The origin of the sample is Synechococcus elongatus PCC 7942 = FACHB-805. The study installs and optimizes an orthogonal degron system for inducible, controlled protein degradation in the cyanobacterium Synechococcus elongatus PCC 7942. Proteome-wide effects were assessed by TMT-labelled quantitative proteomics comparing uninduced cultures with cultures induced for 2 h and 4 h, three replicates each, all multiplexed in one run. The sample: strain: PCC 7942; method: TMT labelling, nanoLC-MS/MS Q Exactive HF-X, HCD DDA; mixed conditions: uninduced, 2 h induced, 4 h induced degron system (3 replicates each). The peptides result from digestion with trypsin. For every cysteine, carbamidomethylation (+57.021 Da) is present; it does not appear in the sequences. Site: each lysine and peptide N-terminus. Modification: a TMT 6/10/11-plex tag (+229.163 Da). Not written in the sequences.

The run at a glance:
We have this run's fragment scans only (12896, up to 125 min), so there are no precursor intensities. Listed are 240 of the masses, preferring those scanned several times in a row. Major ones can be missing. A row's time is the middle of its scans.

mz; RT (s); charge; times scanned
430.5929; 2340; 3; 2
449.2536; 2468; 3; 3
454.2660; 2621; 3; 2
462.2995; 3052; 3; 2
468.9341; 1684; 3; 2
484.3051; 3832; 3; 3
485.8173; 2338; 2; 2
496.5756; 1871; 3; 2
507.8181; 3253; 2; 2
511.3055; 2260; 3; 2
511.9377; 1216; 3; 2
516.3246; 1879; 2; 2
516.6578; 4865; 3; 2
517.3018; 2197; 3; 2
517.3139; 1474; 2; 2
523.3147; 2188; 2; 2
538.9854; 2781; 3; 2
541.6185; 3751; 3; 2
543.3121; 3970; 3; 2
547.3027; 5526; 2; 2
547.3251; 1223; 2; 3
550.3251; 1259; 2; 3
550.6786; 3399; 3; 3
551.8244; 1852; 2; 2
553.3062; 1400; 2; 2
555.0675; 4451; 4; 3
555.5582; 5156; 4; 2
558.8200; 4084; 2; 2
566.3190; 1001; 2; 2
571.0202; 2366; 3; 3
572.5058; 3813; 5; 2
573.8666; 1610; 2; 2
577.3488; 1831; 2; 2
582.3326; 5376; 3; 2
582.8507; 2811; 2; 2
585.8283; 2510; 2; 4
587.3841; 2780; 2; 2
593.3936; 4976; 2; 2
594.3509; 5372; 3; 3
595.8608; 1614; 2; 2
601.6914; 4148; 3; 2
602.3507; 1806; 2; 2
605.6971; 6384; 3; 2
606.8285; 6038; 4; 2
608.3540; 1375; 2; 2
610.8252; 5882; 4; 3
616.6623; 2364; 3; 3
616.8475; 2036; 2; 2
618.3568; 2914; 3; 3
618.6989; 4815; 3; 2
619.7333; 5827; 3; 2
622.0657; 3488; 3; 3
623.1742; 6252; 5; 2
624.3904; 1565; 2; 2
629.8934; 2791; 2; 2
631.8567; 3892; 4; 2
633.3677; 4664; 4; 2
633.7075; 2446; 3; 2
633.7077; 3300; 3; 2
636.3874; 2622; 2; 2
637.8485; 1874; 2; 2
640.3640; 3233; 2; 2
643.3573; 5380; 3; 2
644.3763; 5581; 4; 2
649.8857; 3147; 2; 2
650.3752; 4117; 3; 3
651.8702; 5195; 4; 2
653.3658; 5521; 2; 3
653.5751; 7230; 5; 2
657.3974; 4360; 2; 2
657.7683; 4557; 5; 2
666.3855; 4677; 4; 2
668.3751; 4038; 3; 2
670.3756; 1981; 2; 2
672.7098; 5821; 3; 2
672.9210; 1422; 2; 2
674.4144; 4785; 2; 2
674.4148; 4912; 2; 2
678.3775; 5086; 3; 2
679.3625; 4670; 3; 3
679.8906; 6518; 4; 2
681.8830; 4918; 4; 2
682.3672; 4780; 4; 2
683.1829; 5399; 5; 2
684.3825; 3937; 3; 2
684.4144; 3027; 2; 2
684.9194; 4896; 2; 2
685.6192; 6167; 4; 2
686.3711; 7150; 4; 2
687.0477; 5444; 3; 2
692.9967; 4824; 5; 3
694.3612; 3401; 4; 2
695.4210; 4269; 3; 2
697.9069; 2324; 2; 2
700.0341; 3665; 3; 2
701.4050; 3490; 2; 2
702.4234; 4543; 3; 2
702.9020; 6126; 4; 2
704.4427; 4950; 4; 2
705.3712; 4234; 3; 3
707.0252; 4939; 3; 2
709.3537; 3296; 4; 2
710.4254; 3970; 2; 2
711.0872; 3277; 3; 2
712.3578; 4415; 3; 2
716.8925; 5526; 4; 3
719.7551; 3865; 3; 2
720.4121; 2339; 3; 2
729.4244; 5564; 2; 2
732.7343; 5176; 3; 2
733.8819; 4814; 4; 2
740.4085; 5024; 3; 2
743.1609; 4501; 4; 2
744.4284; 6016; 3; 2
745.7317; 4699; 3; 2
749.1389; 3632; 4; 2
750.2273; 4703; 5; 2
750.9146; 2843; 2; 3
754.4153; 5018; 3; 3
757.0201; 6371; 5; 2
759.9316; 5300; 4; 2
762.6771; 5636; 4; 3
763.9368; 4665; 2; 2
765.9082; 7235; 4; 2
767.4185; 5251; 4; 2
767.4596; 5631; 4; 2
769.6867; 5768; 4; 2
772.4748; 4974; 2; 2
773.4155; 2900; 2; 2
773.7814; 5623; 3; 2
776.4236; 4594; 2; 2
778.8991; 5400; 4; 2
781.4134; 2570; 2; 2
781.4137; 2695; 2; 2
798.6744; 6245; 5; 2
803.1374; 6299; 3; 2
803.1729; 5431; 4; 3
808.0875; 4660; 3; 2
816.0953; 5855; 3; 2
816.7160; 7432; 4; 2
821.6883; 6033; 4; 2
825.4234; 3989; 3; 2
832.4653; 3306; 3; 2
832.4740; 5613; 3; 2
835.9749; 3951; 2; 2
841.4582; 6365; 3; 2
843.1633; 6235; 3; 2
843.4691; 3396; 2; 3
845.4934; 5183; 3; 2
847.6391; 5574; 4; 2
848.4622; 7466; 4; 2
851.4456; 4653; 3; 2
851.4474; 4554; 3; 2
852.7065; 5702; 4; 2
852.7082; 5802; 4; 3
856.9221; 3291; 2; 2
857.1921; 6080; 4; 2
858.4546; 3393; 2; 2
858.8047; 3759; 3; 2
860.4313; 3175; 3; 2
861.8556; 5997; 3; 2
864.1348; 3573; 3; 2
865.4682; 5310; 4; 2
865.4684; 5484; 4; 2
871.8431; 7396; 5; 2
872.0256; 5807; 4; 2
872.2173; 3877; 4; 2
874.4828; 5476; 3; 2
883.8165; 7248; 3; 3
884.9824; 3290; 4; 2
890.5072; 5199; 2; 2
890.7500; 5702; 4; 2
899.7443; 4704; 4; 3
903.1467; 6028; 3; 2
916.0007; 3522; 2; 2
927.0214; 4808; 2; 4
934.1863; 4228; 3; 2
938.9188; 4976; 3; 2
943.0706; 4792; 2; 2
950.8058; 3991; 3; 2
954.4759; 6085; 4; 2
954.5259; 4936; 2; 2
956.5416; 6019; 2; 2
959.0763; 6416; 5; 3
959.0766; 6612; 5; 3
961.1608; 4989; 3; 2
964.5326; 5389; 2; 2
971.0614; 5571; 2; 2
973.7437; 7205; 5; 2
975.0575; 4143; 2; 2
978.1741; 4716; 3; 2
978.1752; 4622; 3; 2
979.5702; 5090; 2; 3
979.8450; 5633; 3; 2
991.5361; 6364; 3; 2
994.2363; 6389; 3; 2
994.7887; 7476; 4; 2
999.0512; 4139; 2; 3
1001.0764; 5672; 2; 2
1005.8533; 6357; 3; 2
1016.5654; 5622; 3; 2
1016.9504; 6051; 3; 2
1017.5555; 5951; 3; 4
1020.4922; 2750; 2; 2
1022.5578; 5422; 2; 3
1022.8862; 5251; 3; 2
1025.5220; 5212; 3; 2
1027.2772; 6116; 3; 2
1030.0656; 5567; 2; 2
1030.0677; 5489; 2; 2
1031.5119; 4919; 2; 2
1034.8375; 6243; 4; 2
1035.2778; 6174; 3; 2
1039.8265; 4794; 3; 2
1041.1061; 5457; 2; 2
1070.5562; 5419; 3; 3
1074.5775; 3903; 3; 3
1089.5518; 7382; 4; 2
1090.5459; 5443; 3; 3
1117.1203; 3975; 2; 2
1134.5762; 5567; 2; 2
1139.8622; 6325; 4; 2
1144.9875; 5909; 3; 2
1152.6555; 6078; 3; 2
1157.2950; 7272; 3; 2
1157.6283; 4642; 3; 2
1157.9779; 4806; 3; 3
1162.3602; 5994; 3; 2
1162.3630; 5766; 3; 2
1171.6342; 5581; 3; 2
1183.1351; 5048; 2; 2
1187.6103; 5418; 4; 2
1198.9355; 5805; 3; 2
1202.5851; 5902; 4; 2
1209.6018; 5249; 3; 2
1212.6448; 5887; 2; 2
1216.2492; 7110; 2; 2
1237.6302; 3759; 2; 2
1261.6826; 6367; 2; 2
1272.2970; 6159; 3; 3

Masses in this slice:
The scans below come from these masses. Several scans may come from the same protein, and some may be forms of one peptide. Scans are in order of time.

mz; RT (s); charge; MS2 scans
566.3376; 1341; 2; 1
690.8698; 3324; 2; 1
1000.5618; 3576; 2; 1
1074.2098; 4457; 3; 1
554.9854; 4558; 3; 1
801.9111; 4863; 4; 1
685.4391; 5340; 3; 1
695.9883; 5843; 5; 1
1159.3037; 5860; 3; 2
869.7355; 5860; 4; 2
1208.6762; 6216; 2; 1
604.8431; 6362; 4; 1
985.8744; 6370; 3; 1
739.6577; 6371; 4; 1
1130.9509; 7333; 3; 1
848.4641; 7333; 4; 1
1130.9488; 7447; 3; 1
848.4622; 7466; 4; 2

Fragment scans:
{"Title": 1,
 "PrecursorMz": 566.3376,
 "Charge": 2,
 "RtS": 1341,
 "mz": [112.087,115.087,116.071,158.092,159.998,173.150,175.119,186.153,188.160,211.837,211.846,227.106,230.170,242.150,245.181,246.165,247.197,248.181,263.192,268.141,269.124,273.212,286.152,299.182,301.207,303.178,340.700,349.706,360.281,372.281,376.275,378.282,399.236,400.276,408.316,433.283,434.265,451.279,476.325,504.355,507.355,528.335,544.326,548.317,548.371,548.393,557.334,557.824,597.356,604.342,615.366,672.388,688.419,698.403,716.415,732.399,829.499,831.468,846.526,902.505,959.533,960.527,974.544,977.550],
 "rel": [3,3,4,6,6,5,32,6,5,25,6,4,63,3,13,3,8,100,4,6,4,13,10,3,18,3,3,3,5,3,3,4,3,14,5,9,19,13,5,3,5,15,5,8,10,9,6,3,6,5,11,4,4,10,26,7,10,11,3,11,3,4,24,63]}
Likeliest peptide: AVQSTLQR (0.99)
Source protein: ATP synthase subunit beta (atpD, Q31KS4)
What each peak is: 175.119 is y_1+, 303.178 is y_2+, 604.342 is y_5+, 732.399 is y_6+, 831.468 is y_7+, 301.207 is b_1+, 400.276 is b_2+, 528.335 is b_3+, 615.366 is b_4+, 716.415 is b_5+, 829.499 is b_6+, 158.092 is y_1-NH3+, 286.152 is y_2-NH3+, 399.236 is y_3-NH3+, 597.356 is b_4-H2O+, 698.403 is b_5-H2O+, 273.212 is a_1+, 372.281 is a_2+, 688.419 is a_5+, 557.334 is p-H2O++, 557.824 is p-NH3++, 112.087 is immonium R-NH3, 230.170 is intact tag

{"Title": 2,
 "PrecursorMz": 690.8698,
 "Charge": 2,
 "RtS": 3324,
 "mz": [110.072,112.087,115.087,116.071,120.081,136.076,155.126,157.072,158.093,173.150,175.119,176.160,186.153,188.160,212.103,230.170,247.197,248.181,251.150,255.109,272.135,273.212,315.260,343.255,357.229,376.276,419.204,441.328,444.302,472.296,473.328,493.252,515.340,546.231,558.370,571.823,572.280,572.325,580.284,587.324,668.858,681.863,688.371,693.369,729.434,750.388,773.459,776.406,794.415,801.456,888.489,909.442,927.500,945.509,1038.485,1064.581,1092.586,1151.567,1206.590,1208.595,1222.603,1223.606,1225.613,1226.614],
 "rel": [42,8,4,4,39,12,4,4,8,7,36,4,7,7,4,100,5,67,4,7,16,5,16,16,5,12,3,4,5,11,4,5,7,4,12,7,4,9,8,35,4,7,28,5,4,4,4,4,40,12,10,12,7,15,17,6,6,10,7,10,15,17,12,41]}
Likeliest peptide: LEDTISGFNR (0.99)
Source protein: ATP synthase subunit beta (atpD, Q31KS4)
What each peak is: 175.119 is y_1+, 493.252 is y_4+, 580.284 is y_5+, 693.369 is y_6+, 794.415 is y_7+, 909.442 is y_8+, 1038.485 is y_9+, 343.255 is b_1+, 472.296 is b_2+, 587.324 is b_3+, 688.371 is b_4+, 801.456 is b_5+, 888.489 is b_6+, 945.509 is b_7+, 1092.586 is b_8+, 158.093 is y_1-NH3+, 272.135 is y_2-NH3+, 419.204 is y_3-NH3+, 776.406 is y_7-H2O+, 927.500 is b_7-H2O+, 315.260 is a_1+, 444.302 is a_2+, 773.459 is a_5+, 1064.581 is a_8+, 681.863 is p-H2O++, 112.087 is immonium R-NH3, 120.081 is immonium F, 230.170 is intact tag

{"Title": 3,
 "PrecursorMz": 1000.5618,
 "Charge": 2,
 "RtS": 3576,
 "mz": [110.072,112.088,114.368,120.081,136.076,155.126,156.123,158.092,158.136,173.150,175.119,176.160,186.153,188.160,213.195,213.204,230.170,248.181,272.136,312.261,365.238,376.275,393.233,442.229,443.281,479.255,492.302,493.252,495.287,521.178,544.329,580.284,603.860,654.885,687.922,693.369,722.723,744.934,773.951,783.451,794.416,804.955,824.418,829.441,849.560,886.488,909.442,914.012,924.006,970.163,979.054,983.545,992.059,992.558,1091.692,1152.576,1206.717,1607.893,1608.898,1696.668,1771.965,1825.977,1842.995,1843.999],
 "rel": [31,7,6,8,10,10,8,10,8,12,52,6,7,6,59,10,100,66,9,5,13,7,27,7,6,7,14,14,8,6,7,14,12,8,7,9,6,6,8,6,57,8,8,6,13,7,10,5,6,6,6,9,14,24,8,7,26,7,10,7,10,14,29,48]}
Compared with scan 2, this peptide measures about 619.38 Da heavier. Recurring here: that scan's y_1+, y_4+, y_5+, y_6+, y_7+ and y_8+. Shifted by that mass: that scan's b_2+ to 1091.692 (b_5+ here), b_3+ to 1206.717 (b_6+ here).
Likeliest peptide: YVKLEDTISGFNR (0.99)
Source protein: ATP synthase subunit beta (atpD, Q31KS4)
What each peak is: 175.119 is y_1+, 493.252 is y_4+, 580.284 is y_5+, 693.369 is y_6+, 794.416 is y_7+, 909.442 is y_8+, 1607.893 is y_12+, 393.233 is b_1+, 492.302 is b_2+, 849.560 is b_3+, 1091.692 is b_5+, 1206.717 is b_6+, 603.860 is b_6++, 158.092 is y_1-NH3+, 272.136 is y_2-NH3+, 773.951 is b_10-H2O++, 365.238 is a_1+, 992.059 is p-NH3++, 112.088 is immonium R-NH3, 120.081 is immonium F, 136.076 is immonium Y, 230.170 is intact tag, 992.558 is p-NH3++ isotope, 1608.898 is y_12+ isotope

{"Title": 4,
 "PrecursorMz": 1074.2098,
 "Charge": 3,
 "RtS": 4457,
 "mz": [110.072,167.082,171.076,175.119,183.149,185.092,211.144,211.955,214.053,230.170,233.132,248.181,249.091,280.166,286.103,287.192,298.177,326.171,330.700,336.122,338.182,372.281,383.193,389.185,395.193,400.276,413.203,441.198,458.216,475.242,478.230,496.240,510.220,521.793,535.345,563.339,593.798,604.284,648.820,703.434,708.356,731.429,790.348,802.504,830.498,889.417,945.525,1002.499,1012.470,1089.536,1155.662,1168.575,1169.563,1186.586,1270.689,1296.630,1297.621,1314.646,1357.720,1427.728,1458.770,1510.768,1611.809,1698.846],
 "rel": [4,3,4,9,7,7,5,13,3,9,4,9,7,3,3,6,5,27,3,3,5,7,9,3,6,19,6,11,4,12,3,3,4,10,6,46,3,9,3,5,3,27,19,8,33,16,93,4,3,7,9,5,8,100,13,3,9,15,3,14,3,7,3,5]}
Likeliest peptide: GIYPAVDPLDSTSTM[Oxidation]LQPSIVGEEHYR (0.99)
Source protein: ATP synthase subunit beta (atpD, Q31KS4)
What each peak is: 175.119 is y_1+, 338.182 is y_2+, 475.242 is y_3+, 604.284 is y_4+, 790.348 is y_6+, 889.417 is y_7+, 1002.499 is y_8+, 1089.536 is y_9+, 1186.586 is y_10+, 593.798 is y_10++, 1314.646 is y_11+, 1427.728 is y_12+, 287.192 is b_1+, 400.276 is b_2+, 563.339 is b_3+, 731.429 is b_5+, 830.498 is b_6+, 945.525 is b_7+, 1155.662 is b_9+, 1270.689 is b_10+, 1357.720 is b_11+, 1458.770 is b_12+, 458.216 is y_3-NH3+, 1168.575 is y_10-H2O+, 1169.563 is y_10-NH3+, 1296.630 is y_11-H2O+, 1297.621 is y_11-NH3+, 648.820 is y_11-H2O++, 1510.768 is y_13-CH4SO+, 1611.809 is y_14-CH4SO+, 1698.846 is y_15-CH4SO+, 372.281 is a_2+, 535.345 is a_3+, 703.434 is a_5+, 802.504 is a_6+, 167.082 is int. PS-H2O, 183.149 is int. PL-CO, 185.092 is int. PS, 211.144 is int. PL, 249.091 is int. TM[Oxidation], 280.166 is int. PSI-H2O, 298.177 is int. PSI, 326.171 is int. DPL, 336.122 is int. STM[Oxidation], 383.193 is int. PAVD, 389.185 is int. M[Oxidation]LQ, 413.203 is int. PLDS, 441.198 is int. DPLD, 110.072 is immonium H, 230.170 is intact tag

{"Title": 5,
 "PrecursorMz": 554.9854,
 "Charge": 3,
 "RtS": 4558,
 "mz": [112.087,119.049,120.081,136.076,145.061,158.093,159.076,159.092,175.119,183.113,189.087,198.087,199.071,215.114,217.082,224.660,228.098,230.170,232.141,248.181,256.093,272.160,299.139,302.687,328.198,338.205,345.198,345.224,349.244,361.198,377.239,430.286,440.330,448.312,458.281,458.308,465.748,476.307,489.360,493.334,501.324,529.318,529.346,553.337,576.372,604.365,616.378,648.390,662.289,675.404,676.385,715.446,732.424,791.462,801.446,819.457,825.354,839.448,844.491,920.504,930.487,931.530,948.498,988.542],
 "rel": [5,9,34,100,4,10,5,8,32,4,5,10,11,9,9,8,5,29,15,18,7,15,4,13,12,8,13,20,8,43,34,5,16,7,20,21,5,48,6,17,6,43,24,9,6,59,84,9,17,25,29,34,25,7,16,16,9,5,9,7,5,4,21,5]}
Likeliest peptide: FVQAGSEVSALLGR (0.99)
Source protein: ATP synthase subunit beta (atpD, Q31KS4)
What each peak is: 175.119 is y_1+, 232.141 is y_2+, 345.224 is y_3+, 458.308 is y_4+, 529.346 is y_5+, 616.378 is y_6+, 715.446 is y_7+, 844.491 is y_8+, 931.530 is y_9+, 988.542 is y_10+, 377.239 is b_1+, 476.307 is b_2+, 604.365 is b_3+, 675.404 is b_4+, 732.424 is b_5+, 819.457 is b_6+, 948.498 is b_7+, 158.093 is y_1-NH3+, 215.114 is y_2-NH3+, 328.198 is y_3-NH3+, 801.446 is b_6-H2O+, 930.487 is b_7-H2O+, 349.244 is a_1+, 448.312 is a_2+, 576.372 is a_3+, 791.462 is a_6+, 920.504 is a_7+, 145.061 is int. GS, 159.076 is int. SA, 189.087 is int. SE-CO, 199.071 is int. SE-H2O, 217.082 is int. SE, 272.160 is int. SAL, 112.087 is immonium R-NH3, 120.081 is immonium F, 230.170 is intact tag

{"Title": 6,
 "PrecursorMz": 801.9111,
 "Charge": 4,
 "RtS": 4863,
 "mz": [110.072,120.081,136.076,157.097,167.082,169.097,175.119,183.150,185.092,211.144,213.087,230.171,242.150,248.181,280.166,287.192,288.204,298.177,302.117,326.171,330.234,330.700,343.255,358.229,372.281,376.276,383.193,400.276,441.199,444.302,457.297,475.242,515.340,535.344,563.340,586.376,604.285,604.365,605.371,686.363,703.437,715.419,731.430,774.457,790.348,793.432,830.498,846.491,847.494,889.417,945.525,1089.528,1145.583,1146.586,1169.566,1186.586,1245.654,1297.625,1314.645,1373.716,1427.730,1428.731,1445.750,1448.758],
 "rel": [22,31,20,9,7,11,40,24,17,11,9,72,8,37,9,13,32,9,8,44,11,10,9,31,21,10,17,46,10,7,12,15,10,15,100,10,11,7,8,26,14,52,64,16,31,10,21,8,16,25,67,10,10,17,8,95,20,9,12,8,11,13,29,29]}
Against scan 4, this peptide measures about 15.99 Da lighter. The peaks in common include scan 4's y_3+, y_4+, y_6+, y_7+, y_9+, y_10+, y_11+ and y_12+.
Likeliest peptide: GIYPAVDPLDSTSTMLQPSIVGEEHYR (0.99)
Source protein: ATP synthase subunit beta (atpD, Q31KS4)
What each peak is: 175.119 is y_1+, 475.242 is y_3+, 604.285 is y_4+, 790.348 is y_6+, 889.417 is y_7+, 1089.528 is y_9+, 1186.586 is y_10+, 1314.645 is y_11+, 1427.730 is y_12+, 287.192 is b_1+, 400.276 is b_2+, 563.340 is b_3+, 731.430 is b_5+, 830.498 is b_6+, 945.525 is b_7+, 1169.566 is y_10-NH3+, 1297.625 is y_11-NH3+, 372.281 is a_2+, 535.344 is a_3+, 703.437 is a_5+, 157.097 is int. VG, 167.082 is int. PS-H2O, 169.097 is int. PA, 183.150 is int. PL-CO, 185.092 is int. PS, 211.144 is int. PL, 213.087 is int. DP, 242.150 is int. LQ, 280.166 is int. PSI-H2O, 298.177 is int. PSI, 326.171 is int. DPL, 383.193 is int. PAVD, 441.199 is int. DPLD, 110.072 is immonium H, 136.076 is immonium Y, 230.171 is intact tag, 1428.731 is y_12+ isotope

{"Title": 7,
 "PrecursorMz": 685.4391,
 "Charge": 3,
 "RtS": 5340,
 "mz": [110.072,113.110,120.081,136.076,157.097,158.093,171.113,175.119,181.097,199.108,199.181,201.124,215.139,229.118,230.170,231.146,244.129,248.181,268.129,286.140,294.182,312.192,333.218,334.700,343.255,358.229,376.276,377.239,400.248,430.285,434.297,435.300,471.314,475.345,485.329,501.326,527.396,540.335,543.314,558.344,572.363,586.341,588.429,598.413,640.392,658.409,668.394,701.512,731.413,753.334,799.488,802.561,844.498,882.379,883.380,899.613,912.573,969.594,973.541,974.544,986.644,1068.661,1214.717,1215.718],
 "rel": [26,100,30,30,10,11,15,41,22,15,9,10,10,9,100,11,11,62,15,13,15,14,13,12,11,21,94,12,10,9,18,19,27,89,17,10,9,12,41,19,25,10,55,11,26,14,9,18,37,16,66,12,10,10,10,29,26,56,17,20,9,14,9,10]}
Likeliest peptide: QLSQLLGVSPTLIVK (0.99)
Source protein: Transcriptional regulator, XRE family (Synpcc7942_0940, Q31PP9)
What each peak is: 376.276 is y_1+, 475.345 is y_2+, 588.429 is y_3+, 701.512 is y_4+, 802.561 is y_5+, 899.613 is y_6+, 986.644 is y_7+, 358.229 is b_1+, 471.314 is b_2+, 558.344 is b_3+, 799.488 is b_5+, 912.573 is b_6+, 969.594 is b_7+, 1068.661 is b_8+, 540.335 is b_3-H2O+, 668.394 is b_4-H2O+, 244.129 is int. GVS, 268.129 is int. SPT-H2O, 286.140 is int. SPT, 294.182 is int. PTL-H2O, 312.192 is int. PTL, 230.170 is intact tag

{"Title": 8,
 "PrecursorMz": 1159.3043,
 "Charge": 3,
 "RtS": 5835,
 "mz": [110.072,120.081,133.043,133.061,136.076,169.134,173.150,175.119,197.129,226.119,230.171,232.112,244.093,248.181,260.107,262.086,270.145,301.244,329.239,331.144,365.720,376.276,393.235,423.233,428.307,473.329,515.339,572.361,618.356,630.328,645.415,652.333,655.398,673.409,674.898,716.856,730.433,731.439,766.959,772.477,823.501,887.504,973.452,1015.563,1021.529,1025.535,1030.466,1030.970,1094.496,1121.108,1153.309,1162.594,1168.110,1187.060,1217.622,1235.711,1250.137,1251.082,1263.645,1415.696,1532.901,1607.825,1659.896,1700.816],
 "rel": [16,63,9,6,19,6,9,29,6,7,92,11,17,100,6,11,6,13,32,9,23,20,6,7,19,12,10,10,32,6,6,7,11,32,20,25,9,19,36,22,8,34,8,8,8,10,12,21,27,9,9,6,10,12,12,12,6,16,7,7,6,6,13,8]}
Likeliest peptide: YKELQDIIAILGLDELSEEDRQTVAR (0.90)
Source protein: ATP synthase subunit beta (atpD, Q31KS4)
What each peak is: 175.119 is y_1+, 730.433 is y_6+, 365.720 is y_6++, 423.233 is y_7++, 652.333 is y_11++, 716.856 is y_12++, 1121.108 is y_20++, 393.235 is b_1+, 1235.711 is b_6+, 618.356 is b_6++, 674.898 is b_7++, 731.439 is b_8++, 1532.901 is b_9+, 766.959 is b_9++, 823.501 is b_10++, 1700.816 is y_15-NH3+, 1153.309 is p-H2O+++, 136.076 is immonium Y, 230.171 is intact tag

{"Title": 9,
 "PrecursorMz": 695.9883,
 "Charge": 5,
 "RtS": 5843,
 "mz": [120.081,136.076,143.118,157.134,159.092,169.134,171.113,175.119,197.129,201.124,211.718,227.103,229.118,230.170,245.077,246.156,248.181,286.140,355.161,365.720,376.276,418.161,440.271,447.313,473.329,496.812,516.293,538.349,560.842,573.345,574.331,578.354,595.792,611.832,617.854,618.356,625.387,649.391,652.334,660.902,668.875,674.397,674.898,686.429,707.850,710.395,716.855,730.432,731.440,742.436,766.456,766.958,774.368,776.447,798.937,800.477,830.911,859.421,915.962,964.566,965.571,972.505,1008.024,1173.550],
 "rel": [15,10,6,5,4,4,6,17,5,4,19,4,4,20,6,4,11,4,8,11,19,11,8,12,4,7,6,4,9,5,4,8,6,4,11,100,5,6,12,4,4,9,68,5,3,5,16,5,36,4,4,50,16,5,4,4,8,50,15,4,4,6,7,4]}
Same neutral mass as scan 8, in a different charge state and at about the same time. Shared peaks include that scan's b_7++, b_8++, b_9++, y_1+, y_6+, y_6++, y_11++ and y_12++.
Likeliest peptide: YKELQDIIAILGLDELSEEDRQTVAR (0.99)
Source protein: ATP synthase subunit beta (atpD, Q31KS4)
What each peak is: 175.119 is y_1+, 246.156 is y_2+, 574.331 is y_5+, 730.432 is y_6+, 365.720 is y_6++, 595.792 is y_10++, 652.334 is y_11++, 716.855 is y_12++, 774.368 is y_13++, 830.911 is y_14++, 859.421 is y_15++, 915.962 is y_16++, 972.505 is y_17++, 1008.024 is y_18++, 440.271 is b_3++, 496.812 is b_4++, 560.842 is b_5++, 618.356 is b_6++, 674.898 is b_7++, 731.440 is b_8++, 766.958 is b_9++, 1173.550 is y_10-NH3+, 707.850 is y_12-H2O++, 143.118 is int. LG-CO, 171.113 is int. LG, 201.124 is int. LS, 229.118 is int. DI, 245.077 is int. DE, 286.140 is int. GLD, 136.076 is immonium Y, 230.170 is intact tag
Likely co-fragmented peptide: ETLINQEAALFLPFPR (3+), giving 516.293 is y_4+, 573.345 is b_3+, 686.429 is b_4+, 776.447 is y_6+, 800.477 is b_5+

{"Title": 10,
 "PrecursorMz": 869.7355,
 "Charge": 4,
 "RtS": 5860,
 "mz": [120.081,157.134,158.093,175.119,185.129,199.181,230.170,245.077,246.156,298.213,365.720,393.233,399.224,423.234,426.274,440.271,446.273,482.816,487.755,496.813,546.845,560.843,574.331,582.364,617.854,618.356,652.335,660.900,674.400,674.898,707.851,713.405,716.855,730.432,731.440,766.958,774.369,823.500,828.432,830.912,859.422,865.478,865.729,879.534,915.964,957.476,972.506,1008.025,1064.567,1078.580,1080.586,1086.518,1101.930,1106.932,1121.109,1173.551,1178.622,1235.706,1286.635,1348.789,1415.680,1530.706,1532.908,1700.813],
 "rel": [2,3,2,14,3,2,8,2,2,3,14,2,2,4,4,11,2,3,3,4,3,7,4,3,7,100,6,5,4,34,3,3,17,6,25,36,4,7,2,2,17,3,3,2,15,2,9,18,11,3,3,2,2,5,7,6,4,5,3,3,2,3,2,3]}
Same neutral mass as scan 9, in a different charge state and at about the same time. Shared peaks include scan 9's y_11++, y_12++, y_13++, y_14++, y_15++, y_16++, y_17++ and y_18++.
Likeliest peptide: YKELQDIIAILGLDELSEEDRQTVAR (0.99)
Source protein: ATP synthase subunit beta (atpD, Q31KS4)
What each peak is: 175.119 is y_1+, 246.156 is y_2+, 446.273 is y_4+, 574.331 is y_5+, 730.432 is y_6+, 365.720 is y_6++, 423.234 is y_7++, 487.755 is y_8++, 652.335 is y_11++, 716.855 is y_12++, 774.369 is y_13++, 830.912 is y_14++, 859.422 is y_15++, 915.964 is y_16++, 972.506 is y_17++, 1008.025 is y_18++, 1064.567 is y_19++, 1121.109 is y_20++, 1178.622 is y_21++, 393.233 is b_1+, 879.534 is b_3+, 440.271 is b_3++, 496.813 is b_4++, 560.843 is b_5++, 1235.706 is b_6+, 618.356 is b_6++, 1348.789 is b_7+, 674.898 is b_7++, 731.440 is b_8++, 1532.908 is b_9+, 766.958 is b_9++, 823.500 is b_10++, 158.093 is y_1-NH3+, 713.405 is y_6-NH3+, 828.432 is y_7-NH3+, 957.476 is y_8-NH3+, 1086.518 is y_9-NH3+, 1173.551 is y_10-NH3+, 1286.635 is y_11-NH3+, 1415.680 is y_12-NH3+, 707.851 is y_12-H2O++, 1530.706 is y_13-NH3+, 1700.813 is y_15-NH3+, 865.478 is p-NH3++++, 157.134 is int. IA-CO, 185.129 is int. IA, 245.077 is int. DE, 298.213 is int. IIA, 399.224 is int. LGLD, 230.170 is intact tag, 865.729 is p-NH3++++ isotope

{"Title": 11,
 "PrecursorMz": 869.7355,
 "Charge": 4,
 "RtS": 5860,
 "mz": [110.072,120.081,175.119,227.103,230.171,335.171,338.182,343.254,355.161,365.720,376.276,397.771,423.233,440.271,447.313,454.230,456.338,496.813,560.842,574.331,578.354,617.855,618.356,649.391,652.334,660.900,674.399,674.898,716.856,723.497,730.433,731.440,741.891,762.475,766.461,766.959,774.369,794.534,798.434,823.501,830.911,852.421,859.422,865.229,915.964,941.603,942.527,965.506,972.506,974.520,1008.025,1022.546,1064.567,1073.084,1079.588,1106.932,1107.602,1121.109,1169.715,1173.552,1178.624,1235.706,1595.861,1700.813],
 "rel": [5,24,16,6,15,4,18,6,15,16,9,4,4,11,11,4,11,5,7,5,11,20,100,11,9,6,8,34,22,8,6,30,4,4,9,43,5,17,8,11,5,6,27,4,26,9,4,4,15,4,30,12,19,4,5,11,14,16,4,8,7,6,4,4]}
The same precursor as scan 10 and at about the same time. Recurring here: that scan's y_14++, y_15++, y_16++, y_17++, y_18++, y_19++, y_20++ and y_21++.
Likeliest peptide: YKELQDIIAILGLDELSEEDRQTVAR (0.99)
Source protein: ATP synthase subunit beta (atpD, Q31KS4)
What each peak is: 175.119 is y_1+, 574.331 is y_5+, 730.433 is y_6+, 365.720 is y_6++, 423.233 is y_7++, 652.334 is y_11++, 716.856 is y_12++, 774.369 is y_13++, 830.911 is y_14++, 859.422 is y_15++, 915.964 is y_16++, 972.506 is y_17++, 1008.025 is y_18++, 1064.567 is y_19++, 1121.109 is y_20++, 1178.624 is y_21++, 440.271 is b_3++, 496.813 is b_4++, 560.842 is b_5++, 1235.706 is b_6+, 618.356 is b_6++, 674.898 is b_7++, 731.440 is b_8++, 766.959 is b_9++, 823.501 is b_10++, 1173.552 is y_10-NH3+, 1700.813 is y_15-NH3+, 865.229 is p-H2O++++, 230.171 is intact tag

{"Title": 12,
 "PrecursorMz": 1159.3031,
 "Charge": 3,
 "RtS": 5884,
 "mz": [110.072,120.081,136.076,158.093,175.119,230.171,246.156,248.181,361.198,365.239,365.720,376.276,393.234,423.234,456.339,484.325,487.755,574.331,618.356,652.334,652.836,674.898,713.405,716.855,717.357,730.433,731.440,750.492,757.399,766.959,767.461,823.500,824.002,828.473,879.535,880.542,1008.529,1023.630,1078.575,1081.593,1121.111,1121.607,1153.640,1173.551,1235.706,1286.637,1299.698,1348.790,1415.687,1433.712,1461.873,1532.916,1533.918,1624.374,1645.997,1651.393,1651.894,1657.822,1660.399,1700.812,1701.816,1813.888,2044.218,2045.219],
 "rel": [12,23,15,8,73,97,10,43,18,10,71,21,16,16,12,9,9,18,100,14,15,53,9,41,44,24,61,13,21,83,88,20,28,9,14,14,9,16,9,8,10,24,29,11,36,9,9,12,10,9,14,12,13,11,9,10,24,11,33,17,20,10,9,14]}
The same precursor as scan 8. The peaks in common include scan 8's b_10++, y_1+, y_6+, y_6++, y_7++, y_11++, y_12++ and y_20++.
Likeliest peptide: YKELQDIIAILGLDELSEEDRQTVAR (0.99)
Source protein: ATP synthase subunit beta (atpD, Q31KS4)
What each peak is: 175.119 is y_1+, 246.156 is y_2+, 574.331 is y_5+, 730.433 is y_6+, 365.720 is y_6++, 423.234 is y_7++, 487.755 is y_8++, 652.334 is y_11++, 716.855 is y_12++, 1121.111 is y_20++, 393.234 is b_1+, 750.492 is b_2+, 879.535 is b_3+, 1235.706 is b_6+, 618.356 is b_6++, 1348.790 is b_7+, 674.898 is b_7++, 1461.873 is b_8+, 731.440 is b_8++, 1532.916 is b_9+, 766.959 is b_9++, 1645.997 is b_10+, 823.500 is b_10++, 2044.218 is b_14+, 1651.393 is b_25++, 158.093 is y_1-NH3+, 713.405 is y_6-NH3+, 1173.551 is y_10-NH3+, 1286.637 is y_11-NH3+, 1415.687 is y_12-NH3+, 1700.812 is y_15-NH3+, 1813.888 is y_16-NH3+, 365.239 is a_1+, 1153.640 is p-NH3+++, 136.076 is immonium Y, 230.171 is intact tag, 652.836 is y_11++ isotope, 717.357 is y_12++ isotope, 767.461 is b_9++ isotope, 824.002 is b_10++ isotope, 880.542 is b_3+ isotope, 1121.607 is y_20++ isotope, 1533.918 is b_9+ isotope, 1651.894 is b_25++ isotope, 1701.816 is y_15-NH3+ isotope, 2045.219 is b_14+ isotope

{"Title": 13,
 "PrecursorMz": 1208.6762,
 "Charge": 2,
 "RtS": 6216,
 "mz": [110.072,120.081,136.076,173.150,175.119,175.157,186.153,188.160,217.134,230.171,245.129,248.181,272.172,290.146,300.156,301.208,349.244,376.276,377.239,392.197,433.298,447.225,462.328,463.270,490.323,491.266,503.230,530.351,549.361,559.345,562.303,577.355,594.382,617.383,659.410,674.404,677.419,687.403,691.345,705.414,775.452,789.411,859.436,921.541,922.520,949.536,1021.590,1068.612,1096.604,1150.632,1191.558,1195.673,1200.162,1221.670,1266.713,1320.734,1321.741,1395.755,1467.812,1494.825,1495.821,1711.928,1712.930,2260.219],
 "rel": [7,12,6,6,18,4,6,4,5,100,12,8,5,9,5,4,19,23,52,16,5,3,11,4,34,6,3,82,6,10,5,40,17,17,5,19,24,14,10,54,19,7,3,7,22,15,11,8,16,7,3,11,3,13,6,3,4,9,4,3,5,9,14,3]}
Likeliest peptide: FLSQPFFVAEVFTGSPGK (0.99)
Source protein: ATP synthase subunit beta (atpD, Q31KS4)
What each peak is: 376.276 is y_1+, 433.298 is y_2+, 530.351 is y_3+, 617.383 is y_4+, 674.404 is y_5+, 775.452 is y_6+, 922.520 is y_7+, 1021.590 is y_8+, 1150.632 is y_9+, 1221.670 is y_10+, 1320.734 is y_11+, 1467.812 is y_12+, 1711.928 is y_14+, 377.239 is b_1+, 490.323 is b_2+, 577.355 is b_3+, 705.414 is b_4+, 949.536 is b_6+, 1096.604 is b_7+, 1195.673 is b_8+, 1266.713 is b_9+, 1395.755 is b_10+, 1494.825 is b_11+, 559.345 is b_3-H2O+, 687.403 is b_4-H2O+, 349.244 is a_1+, 462.328 is a_2+, 549.361 is a_3+, 677.419 is a_4+, 921.541 is a_6+, 1068.612 is a_7+, 1200.162 is p-NH3++, 217.134 is int. PF-CO, 245.129 is int. PF, 300.156 is int. VAE, 392.197 is int. PFF, 447.225 is int. FVAE, 491.266 is int. PFFV, 562.303 is int. PFFVA, 691.345 is int. PFFVAE, 120.081 is immonium F, 230.171 is intact tag, 1321.741 is y_11+ isotope, 1495.821 is b_11+ isotope, 1712.930 is y_14+ isotope

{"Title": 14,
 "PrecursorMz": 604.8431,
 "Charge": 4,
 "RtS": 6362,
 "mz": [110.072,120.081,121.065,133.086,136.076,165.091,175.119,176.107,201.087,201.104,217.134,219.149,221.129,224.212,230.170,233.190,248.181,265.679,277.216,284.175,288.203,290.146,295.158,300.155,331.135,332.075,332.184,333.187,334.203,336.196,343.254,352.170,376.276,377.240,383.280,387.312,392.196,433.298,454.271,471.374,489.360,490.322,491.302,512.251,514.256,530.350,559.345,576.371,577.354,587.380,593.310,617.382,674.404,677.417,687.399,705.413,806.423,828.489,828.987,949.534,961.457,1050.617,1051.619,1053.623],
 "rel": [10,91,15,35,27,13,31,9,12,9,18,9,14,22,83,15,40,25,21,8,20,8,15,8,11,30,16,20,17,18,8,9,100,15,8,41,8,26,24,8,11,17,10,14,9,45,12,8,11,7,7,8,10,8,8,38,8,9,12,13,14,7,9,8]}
Same neutral mass as scan 13, at another charge, but 2 min later. Recurring here: that scan's b_3+, b_4+, b_6+, y_1+, y_2+, y_3+, y_4+ and y_5+.
Likeliest peptide: FLSQPFFVAEVFTGSPGK (0.99)
Source protein: ATP synthase subunit beta (atpD, Q31KS4)
What each peak is: 376.276 is y_1+, 433.298 is y_2+, 530.350 is y_3+, 265.679 is y_3++, 617.382 is y_4+, 674.404 is y_5+, 377.240 is b_1+, 490.322 is b_2+, 577.354 is b_3+, 705.413 is b_4+, 949.534 is b_6+, 559.345 is b_3-H2O+, 687.399 is b_4-H2O+, 677.417 is a_4+, 300.155 is int. VAE, 392.196 is int. PFF, 120.081 is immonium F, 230.170 is intact tag

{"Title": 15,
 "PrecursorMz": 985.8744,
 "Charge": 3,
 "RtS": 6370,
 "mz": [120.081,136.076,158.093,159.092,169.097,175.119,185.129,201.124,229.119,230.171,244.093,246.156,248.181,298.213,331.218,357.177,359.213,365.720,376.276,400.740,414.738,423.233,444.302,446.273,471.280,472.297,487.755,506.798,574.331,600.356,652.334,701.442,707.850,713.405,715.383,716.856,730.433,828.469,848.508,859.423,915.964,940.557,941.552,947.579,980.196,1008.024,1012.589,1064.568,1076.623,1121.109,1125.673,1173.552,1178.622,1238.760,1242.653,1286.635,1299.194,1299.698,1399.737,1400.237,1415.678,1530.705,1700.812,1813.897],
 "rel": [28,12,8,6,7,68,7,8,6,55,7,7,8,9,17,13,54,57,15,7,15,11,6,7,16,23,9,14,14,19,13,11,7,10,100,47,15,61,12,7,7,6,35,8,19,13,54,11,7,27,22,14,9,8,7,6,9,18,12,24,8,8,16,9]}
Relative to scan 12, the neutral mass is about 520.29 Da lighter. The peaks in common include that scan's y_5+, y_6+, y_6++, y_7++, y_8++, y_11++, y_12++ and y_20++.
Likeliest peptide: ELQDIIAILGLDELSEEDRQTVAR (0.90)
Source protein: ATP synthase subunit beta (atpD, Q31KS4)
What each peak is: 175.119 is y_1+, 246.156 is y_2+, 446.273 is y_4+, 574.331 is y_5+, 730.433 is y_6+, 365.720 is y_6++, 423.233 is y_7++, 487.755 is y_8++, 652.334 is y_11++, 716.856 is y_12++, 859.423 is y_15++, 915.964 is y_16++, 1008.024 is y_18++, 1064.568 is y_19++, 1121.109 is y_20++, 1178.622 is y_21++, 1242.653 is y_22++, 1299.194 is y_23++, 359.213 is b_1+, 472.297 is b_2+, 600.356 is b_3+, 715.383 is b_4+, 828.469 is b_5+, 941.552 is b_6+, 1012.589 is b_7+, 1125.673 is b_8+, 1238.760 is b_9+, 158.093 is y_1-NH3+, 713.405 is y_6-NH3+, 1173.552 is y_10-NH3+, 1286.635 is y_11-NH3+, 1415.678 is y_12-NH3+, 707.850 is y_12-H2O++, 1530.705 is y_13-NH3+, 1700.812 is y_15-NH3+, 1813.897 is y_16-NH3+, 331.218 is a_1+, 444.302 is a_2+, 980.196 is p-NH3+++, 185.129 is int. IA, 201.124 is int. LS, 229.119 is int. DI, 244.093 is int. QD, 298.213 is int. IIA, 357.177 is int. LQD, 230.171 is intact tag, 1299.698 is y_23++ isotope

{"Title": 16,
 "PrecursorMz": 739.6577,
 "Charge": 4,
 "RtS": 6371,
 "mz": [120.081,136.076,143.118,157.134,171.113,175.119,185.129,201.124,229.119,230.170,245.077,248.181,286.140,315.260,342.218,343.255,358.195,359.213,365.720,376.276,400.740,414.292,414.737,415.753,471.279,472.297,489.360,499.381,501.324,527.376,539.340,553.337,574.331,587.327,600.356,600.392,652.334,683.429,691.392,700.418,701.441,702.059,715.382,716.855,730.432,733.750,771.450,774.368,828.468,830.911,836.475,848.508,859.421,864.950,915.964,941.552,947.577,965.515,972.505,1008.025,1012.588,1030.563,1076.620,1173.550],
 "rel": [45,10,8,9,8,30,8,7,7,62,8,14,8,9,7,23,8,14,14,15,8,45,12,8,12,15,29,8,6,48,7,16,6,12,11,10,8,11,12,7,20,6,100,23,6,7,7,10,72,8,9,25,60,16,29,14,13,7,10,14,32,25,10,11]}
The same neutral mass as scan 15, at another charge and at about the same time. Recurring here: that scan's y_5+, y_6+, y_6++, y_11++, y_12++, y_15++, y_16++ and y_18++.
Likeliest peptide: ELQDIIAILGLDELSEEDRQTVAR (0.90)
Source protein: ATP synthase subunit beta (atpD, Q31KS4)
What each peak is: 175.119 is y_1+, 574.331 is y_5+, 730.432 is y_6+, 365.720 is y_6++, 652.334 is y_11++, 716.855 is y_12++, 774.368 is y_13++, 830.911 is y_14++, 859.421 is y_15++, 915.964 is y_16++, 972.505 is y_17++, 1008.025 is y_18++, 359.213 is b_1+, 472.297 is b_2+, 600.356 is b_3+, 715.382 is b_4+, 828.468 is b_5+, 941.552 is b_6+, 1012.588 is b_7+, 1173.550 is y_10-NH3+, 143.118 is int. LG-CO, 157.134 is int. IA-CO, 171.113 is int. LG, 185.129 is int. IA, 201.124 is int. LS, 229.119 is int. DI, 245.077 is int. DE, 286.140 is int. GLD, 230.170 is intact tag

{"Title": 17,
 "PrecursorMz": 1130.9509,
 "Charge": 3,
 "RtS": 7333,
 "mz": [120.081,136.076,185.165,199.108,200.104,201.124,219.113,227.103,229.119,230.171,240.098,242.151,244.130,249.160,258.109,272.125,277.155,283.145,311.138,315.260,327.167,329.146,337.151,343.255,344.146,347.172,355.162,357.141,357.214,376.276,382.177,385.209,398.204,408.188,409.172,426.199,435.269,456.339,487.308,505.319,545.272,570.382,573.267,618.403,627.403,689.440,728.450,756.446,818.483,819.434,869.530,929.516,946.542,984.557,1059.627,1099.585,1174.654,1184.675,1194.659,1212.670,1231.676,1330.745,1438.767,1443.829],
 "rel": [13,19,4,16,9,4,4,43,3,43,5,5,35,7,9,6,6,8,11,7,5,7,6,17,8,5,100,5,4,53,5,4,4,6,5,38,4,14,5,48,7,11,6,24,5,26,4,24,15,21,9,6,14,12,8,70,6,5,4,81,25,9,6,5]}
Likeliest peptide: ILNGELDDLPEQAFYLVGDIQEAIEK (0.90)
Source protein: ATP synthase subunit beta (atpD, Q31KS4)
What each peak is: 376.276 is y_1+, 505.319 is y_2+, 618.403 is y_3+, 689.440 is y_4+, 818.483 is y_5+, 946.542 is y_6+, 1059.627 is y_7+, 1174.654 is y_8+, 1231.676 is y_9+, 1330.745 is y_10+, 1443.829 is y_11+, 343.255 is b_1+, 456.339 is b_2+, 570.382 is b_3+, 627.403 is b_4+, 756.446 is b_5+, 869.530 is b_6+, 984.557 is b_7+, 1099.585 is b_8+, 1212.670 is b_9+, 1438.767 is b_11+, 487.308 is y_2-H2O+, 929.516 is y_6-NH3+, 1194.659 is b_9-H2O+, 315.260 is a_1+, 728.450 is a_5+, 1184.675 is a_9+, 199.108 is int. PE-CO, 200.104 is int. QA, 201.124 is int. LD-CO, 219.113 is int. AF, 227.103 is int. PE, 229.119 is int. LD, 240.098 is int. EQ-H2O, 242.151 is int. IQ, 249.160 is int. YL-CO, 258.109 is int. EQ, 272.125 is int. VGD, 277.155 is int. YL, 283.145 is int. FY-CO, 311.138 is int. FY, 329.146 is int. EQA, 337.151 is int. PEQ-H2O, 344.146 is int. LDD, 347.172 is int. QAF, 355.162 is int. PEQ, 382.177 is int. AFY, 385.209 is int. LVGD, 426.199 is int. PEQA, 573.267 is int. PEQAF, 120.081 is immonium F, 136.076 is immonium Y, 230.171 is intact tag

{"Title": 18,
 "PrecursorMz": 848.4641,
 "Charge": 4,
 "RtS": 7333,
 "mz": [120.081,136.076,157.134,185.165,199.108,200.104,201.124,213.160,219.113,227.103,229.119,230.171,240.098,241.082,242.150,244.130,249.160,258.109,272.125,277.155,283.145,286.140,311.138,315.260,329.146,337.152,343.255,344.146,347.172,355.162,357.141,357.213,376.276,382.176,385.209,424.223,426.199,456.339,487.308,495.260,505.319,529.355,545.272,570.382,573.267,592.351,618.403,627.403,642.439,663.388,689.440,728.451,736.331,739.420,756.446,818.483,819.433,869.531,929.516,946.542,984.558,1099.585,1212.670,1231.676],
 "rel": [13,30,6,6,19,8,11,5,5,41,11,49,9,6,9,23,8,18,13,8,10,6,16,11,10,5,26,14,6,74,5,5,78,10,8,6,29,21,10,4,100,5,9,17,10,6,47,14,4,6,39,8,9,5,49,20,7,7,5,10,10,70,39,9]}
Same neutral mass as scan 17, in a different charge state and at about the same time. The peaks in common include that scan's b_9+, y_1+, y_2+, y_3+, y_4+, y_5+, y_6+ and y_9+.
Likeliest peptide: ILNGELDDLPEQAFYLVGDIQEAIEK (0.99)
Source protein: ATP synthase subunit beta (atpD, Q31KS4)
What each peak is: 376.276 is y_1+, 505.319 is y_2+, 618.403 is y_3+, 689.440 is y_4+, 818.483 is y_5+, 946.542 is y_6+, 1231.676 is y_9+, 343.255 is b_1+, 456.339 is b_2+, 570.382 is b_3+, 627.403 is b_4+, 756.446 is b_5+, 869.531 is b_6+, 984.558 is b_7+, 1099.585 is b_8+, 1212.670 is b_9+, 487.308 is y_2-H2O+, 929.516 is y_6-NH3+, 739.420 is b_5-NH3+, 315.260 is a_1+, 728.451 is a_5+, 185.165 is int. LV-CO, 199.108 is int. PE-CO, 200.104 is int. QA, 201.124 is int. LD-CO, 213.160 is int. LV, 219.113 is int. AF, 227.103 is int. PE, 229.119 is int. LD, 240.098 is int. EQ-H2O, 242.150 is int. IQ, 249.160 is int. YL-CO, 258.109 is int. EQ, 272.125 is int. VGD, 277.155 is int. YL, 283.145 is int. FY-CO, 286.140 is int. GDI, 311.138 is int. FY, 329.146 is int. EQA, 337.152 is int. PEQ-H2O, 344.146 is int. LDD, 347.172 is int. QAF, 355.162 is int. PEQ, 382.176 is int. AFY, 385.209 is int. LVGD, 424.223 is int. FYL, 426.199 is int. PEQA, 495.260 is int. AFYL, 573.267 is int. PEQAF, 736.331 is int. PEQAFY, 120.081 is immonium F, 136.076 is immonium Y, 230.171 is intact tag

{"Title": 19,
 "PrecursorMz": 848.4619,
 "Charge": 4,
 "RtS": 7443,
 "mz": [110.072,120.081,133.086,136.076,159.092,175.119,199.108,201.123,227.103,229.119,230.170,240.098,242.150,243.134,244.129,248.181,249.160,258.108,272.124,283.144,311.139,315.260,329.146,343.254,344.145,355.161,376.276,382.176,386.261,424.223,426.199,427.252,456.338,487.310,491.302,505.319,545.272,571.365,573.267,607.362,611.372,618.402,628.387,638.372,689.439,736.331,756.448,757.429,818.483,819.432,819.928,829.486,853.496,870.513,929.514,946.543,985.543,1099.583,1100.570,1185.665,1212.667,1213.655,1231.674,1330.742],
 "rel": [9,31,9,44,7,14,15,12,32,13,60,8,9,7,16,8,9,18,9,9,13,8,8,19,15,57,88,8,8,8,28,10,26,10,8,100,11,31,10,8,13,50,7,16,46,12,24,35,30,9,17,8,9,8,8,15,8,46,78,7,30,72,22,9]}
Same precursor as scan 18, but 2 min later. The peaks in common include that scan's b_9+, y_1+, y_2+, y_3+, y_4+, y_5+, y_6+ and y_9+.
Likeliest peptide: ILNGELDDLPEQAFYLVGDIQEAIEK (0.99)
Source protein: ATP synthase subunit beta (atpD, Q31KS4)
What each peak is: 376.276 is y_1+, 505.319 is y_2+, 618.402 is y_3+, 689.439 is y_4+, 818.483 is y_5+, 946.543 is y_6+, 1231.674 is y_9+, 1330.742 is y_10+, 343.254 is b_1+, 456.338 is b_2+, 756.448 is b_5+, 1099.583 is b_8+, 1212.667 is b_9+, 487.310 is y_2-H2O+, 929.514 is y_6-NH3+, 1213.655 is y_9-H2O+, 315.260 is a_1+, 199.108 is int. PE-CO, 201.123 is int. LD-CO, 227.103 is int. PE, 229.119 is int. LD, 240.098 is int. EQ-H2O, 242.150 is int. IQ, 243.134 is int. EL, 258.108 is int. EQ, 272.124 is int. VGD, 283.144 is int. FY-CO, 311.139 is int. FY, 329.146 is int. EQA, 344.145 is int. LDD, 355.161 is int. PEQ, 382.176 is int. AFY, 424.223 is int. FYL, 426.199 is int. PEQA, 573.267 is int. PEQAF, 736.331 is int. PEQAFY, 120.081 is immonium F, 136.076 is immonium Y, 230.170 is intact tag

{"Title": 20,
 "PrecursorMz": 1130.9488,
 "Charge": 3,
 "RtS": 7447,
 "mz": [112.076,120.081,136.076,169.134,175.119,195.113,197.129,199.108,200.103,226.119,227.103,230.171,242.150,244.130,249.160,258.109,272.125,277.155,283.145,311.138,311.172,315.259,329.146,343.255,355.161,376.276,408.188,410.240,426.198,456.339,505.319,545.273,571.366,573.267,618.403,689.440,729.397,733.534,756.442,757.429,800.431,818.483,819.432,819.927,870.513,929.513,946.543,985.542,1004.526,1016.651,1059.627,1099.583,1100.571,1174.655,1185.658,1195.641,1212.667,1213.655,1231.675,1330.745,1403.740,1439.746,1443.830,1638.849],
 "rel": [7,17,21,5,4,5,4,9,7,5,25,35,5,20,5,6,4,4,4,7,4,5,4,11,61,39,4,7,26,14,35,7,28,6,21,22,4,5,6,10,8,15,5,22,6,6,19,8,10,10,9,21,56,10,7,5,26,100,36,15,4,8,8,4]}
Same neutral mass as scan 18, at another charge, but 2 min later. The peaks in common include that scan's b_9+, y_1+, y_2+, y_3+, y_4+, y_5+, y_6+ and y_9+.
Likeliest peptide: ILNGELDDLPEQAFYLVGDIQEAIEK (0.99)
Source protein: ATP synthase subunit beta (atpD, Q31KS4)
What each peak is: 376.276 is y_1+, 505.319 is y_2+, 618.403 is y_3+, 689.440 is y_4+, 818.483 is y_5+, 946.543 is y_6+, 1059.627 is y_7+, 1174.655 is y_8+, 1231.675 is y_9+, 1330.745 is y_10+, 1443.830 is y_11+, 343.255 is b_1+, 456.339 is b_2+, 756.442 is b_5+, 1099.583 is b_8+, 1212.667 is b_9+, 929.513 is y_6-NH3+, 1213.655 is y_9-H2O+, 1195.641 is b_9-NH3+, 315.259 is a_1+, 199.108 is int. PE-CO, 200.103 is int. QA, 227.103 is int. PE, 242.150 is int. IQ, 249.160 is int. YL-CO, 258.109 is int. EQ, 272.125 is int. VGD, 277.155 is int. YL, 283.145 is int. FY-CO, 311.138 is int. FY, 329.146 is int. EQA, 355.161 is int. PEQ, 426.198 is int. PEQA, 573.267 is int. PEQAF, 120.081 is immonium F, 136.076 is immonium Y, 230.171 is intact tag

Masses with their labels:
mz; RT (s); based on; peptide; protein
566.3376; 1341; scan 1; AVQSTLQR; atpD
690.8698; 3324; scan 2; LEDTISGFNR; atpD
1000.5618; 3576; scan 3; YVKLEDTISGFNR; atpD
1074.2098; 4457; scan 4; GIYPAVDPLDSTSTM[Oxidation]LQPSIVGEEHYR; atpD
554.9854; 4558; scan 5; FVQAGSEVSALLGR; atpD
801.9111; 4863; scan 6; GIYPAVDPLDSTSTMLQPSIVGEEHYR; atpD
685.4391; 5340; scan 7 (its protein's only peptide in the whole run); QLSQLLGVSPTLIVK; Transcriptional regulator, XRE family (Q31PP9) (rests on one peptide)
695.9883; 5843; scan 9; YKELQDIIAILGLDELSEEDRQTVAR; atpD
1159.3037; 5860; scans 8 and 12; YKELQDIIAILGLDELSEEDRQTVAR; atpD
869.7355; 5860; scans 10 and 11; YKELQDIIAILGLDELSEEDRQTVAR; atpD
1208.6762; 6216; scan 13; FLSQPFFVAEVFTGSPGK; atpD
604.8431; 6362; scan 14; FLSQPFFVAEVFTGSPGK; atpD
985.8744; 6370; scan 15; ELQDIIAILGLDELSEEDRQTVAR; atpD
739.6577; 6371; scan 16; ELQDIIAILGLDELSEEDRQTVAR; atpD
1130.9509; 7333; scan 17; ILNGELDDLPEQAFYLVGDIQEAIEK; atpD
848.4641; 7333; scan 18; ILNGELDDLPEQAFYLVGDIQEAIEK; atpD
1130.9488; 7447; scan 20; ILNGELDDLPEQAFYLVGDIQEAIEK; atpD
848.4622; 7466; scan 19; ILNGELDDLPEQAFYLVGDIQEAIEK; atpD

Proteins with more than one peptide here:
- Scans 1, 2, 3, 4, 5, 6, 8, 9, 10, 11, 12, 13, 14, 15, 16, 17, 18, 19 and 20: 9 peptides of ATP synthase subunit beta (atpD, Q31KS4). These scans cover residues 268-281, 350-376, 380-413 and 420-476 of its 484 residues.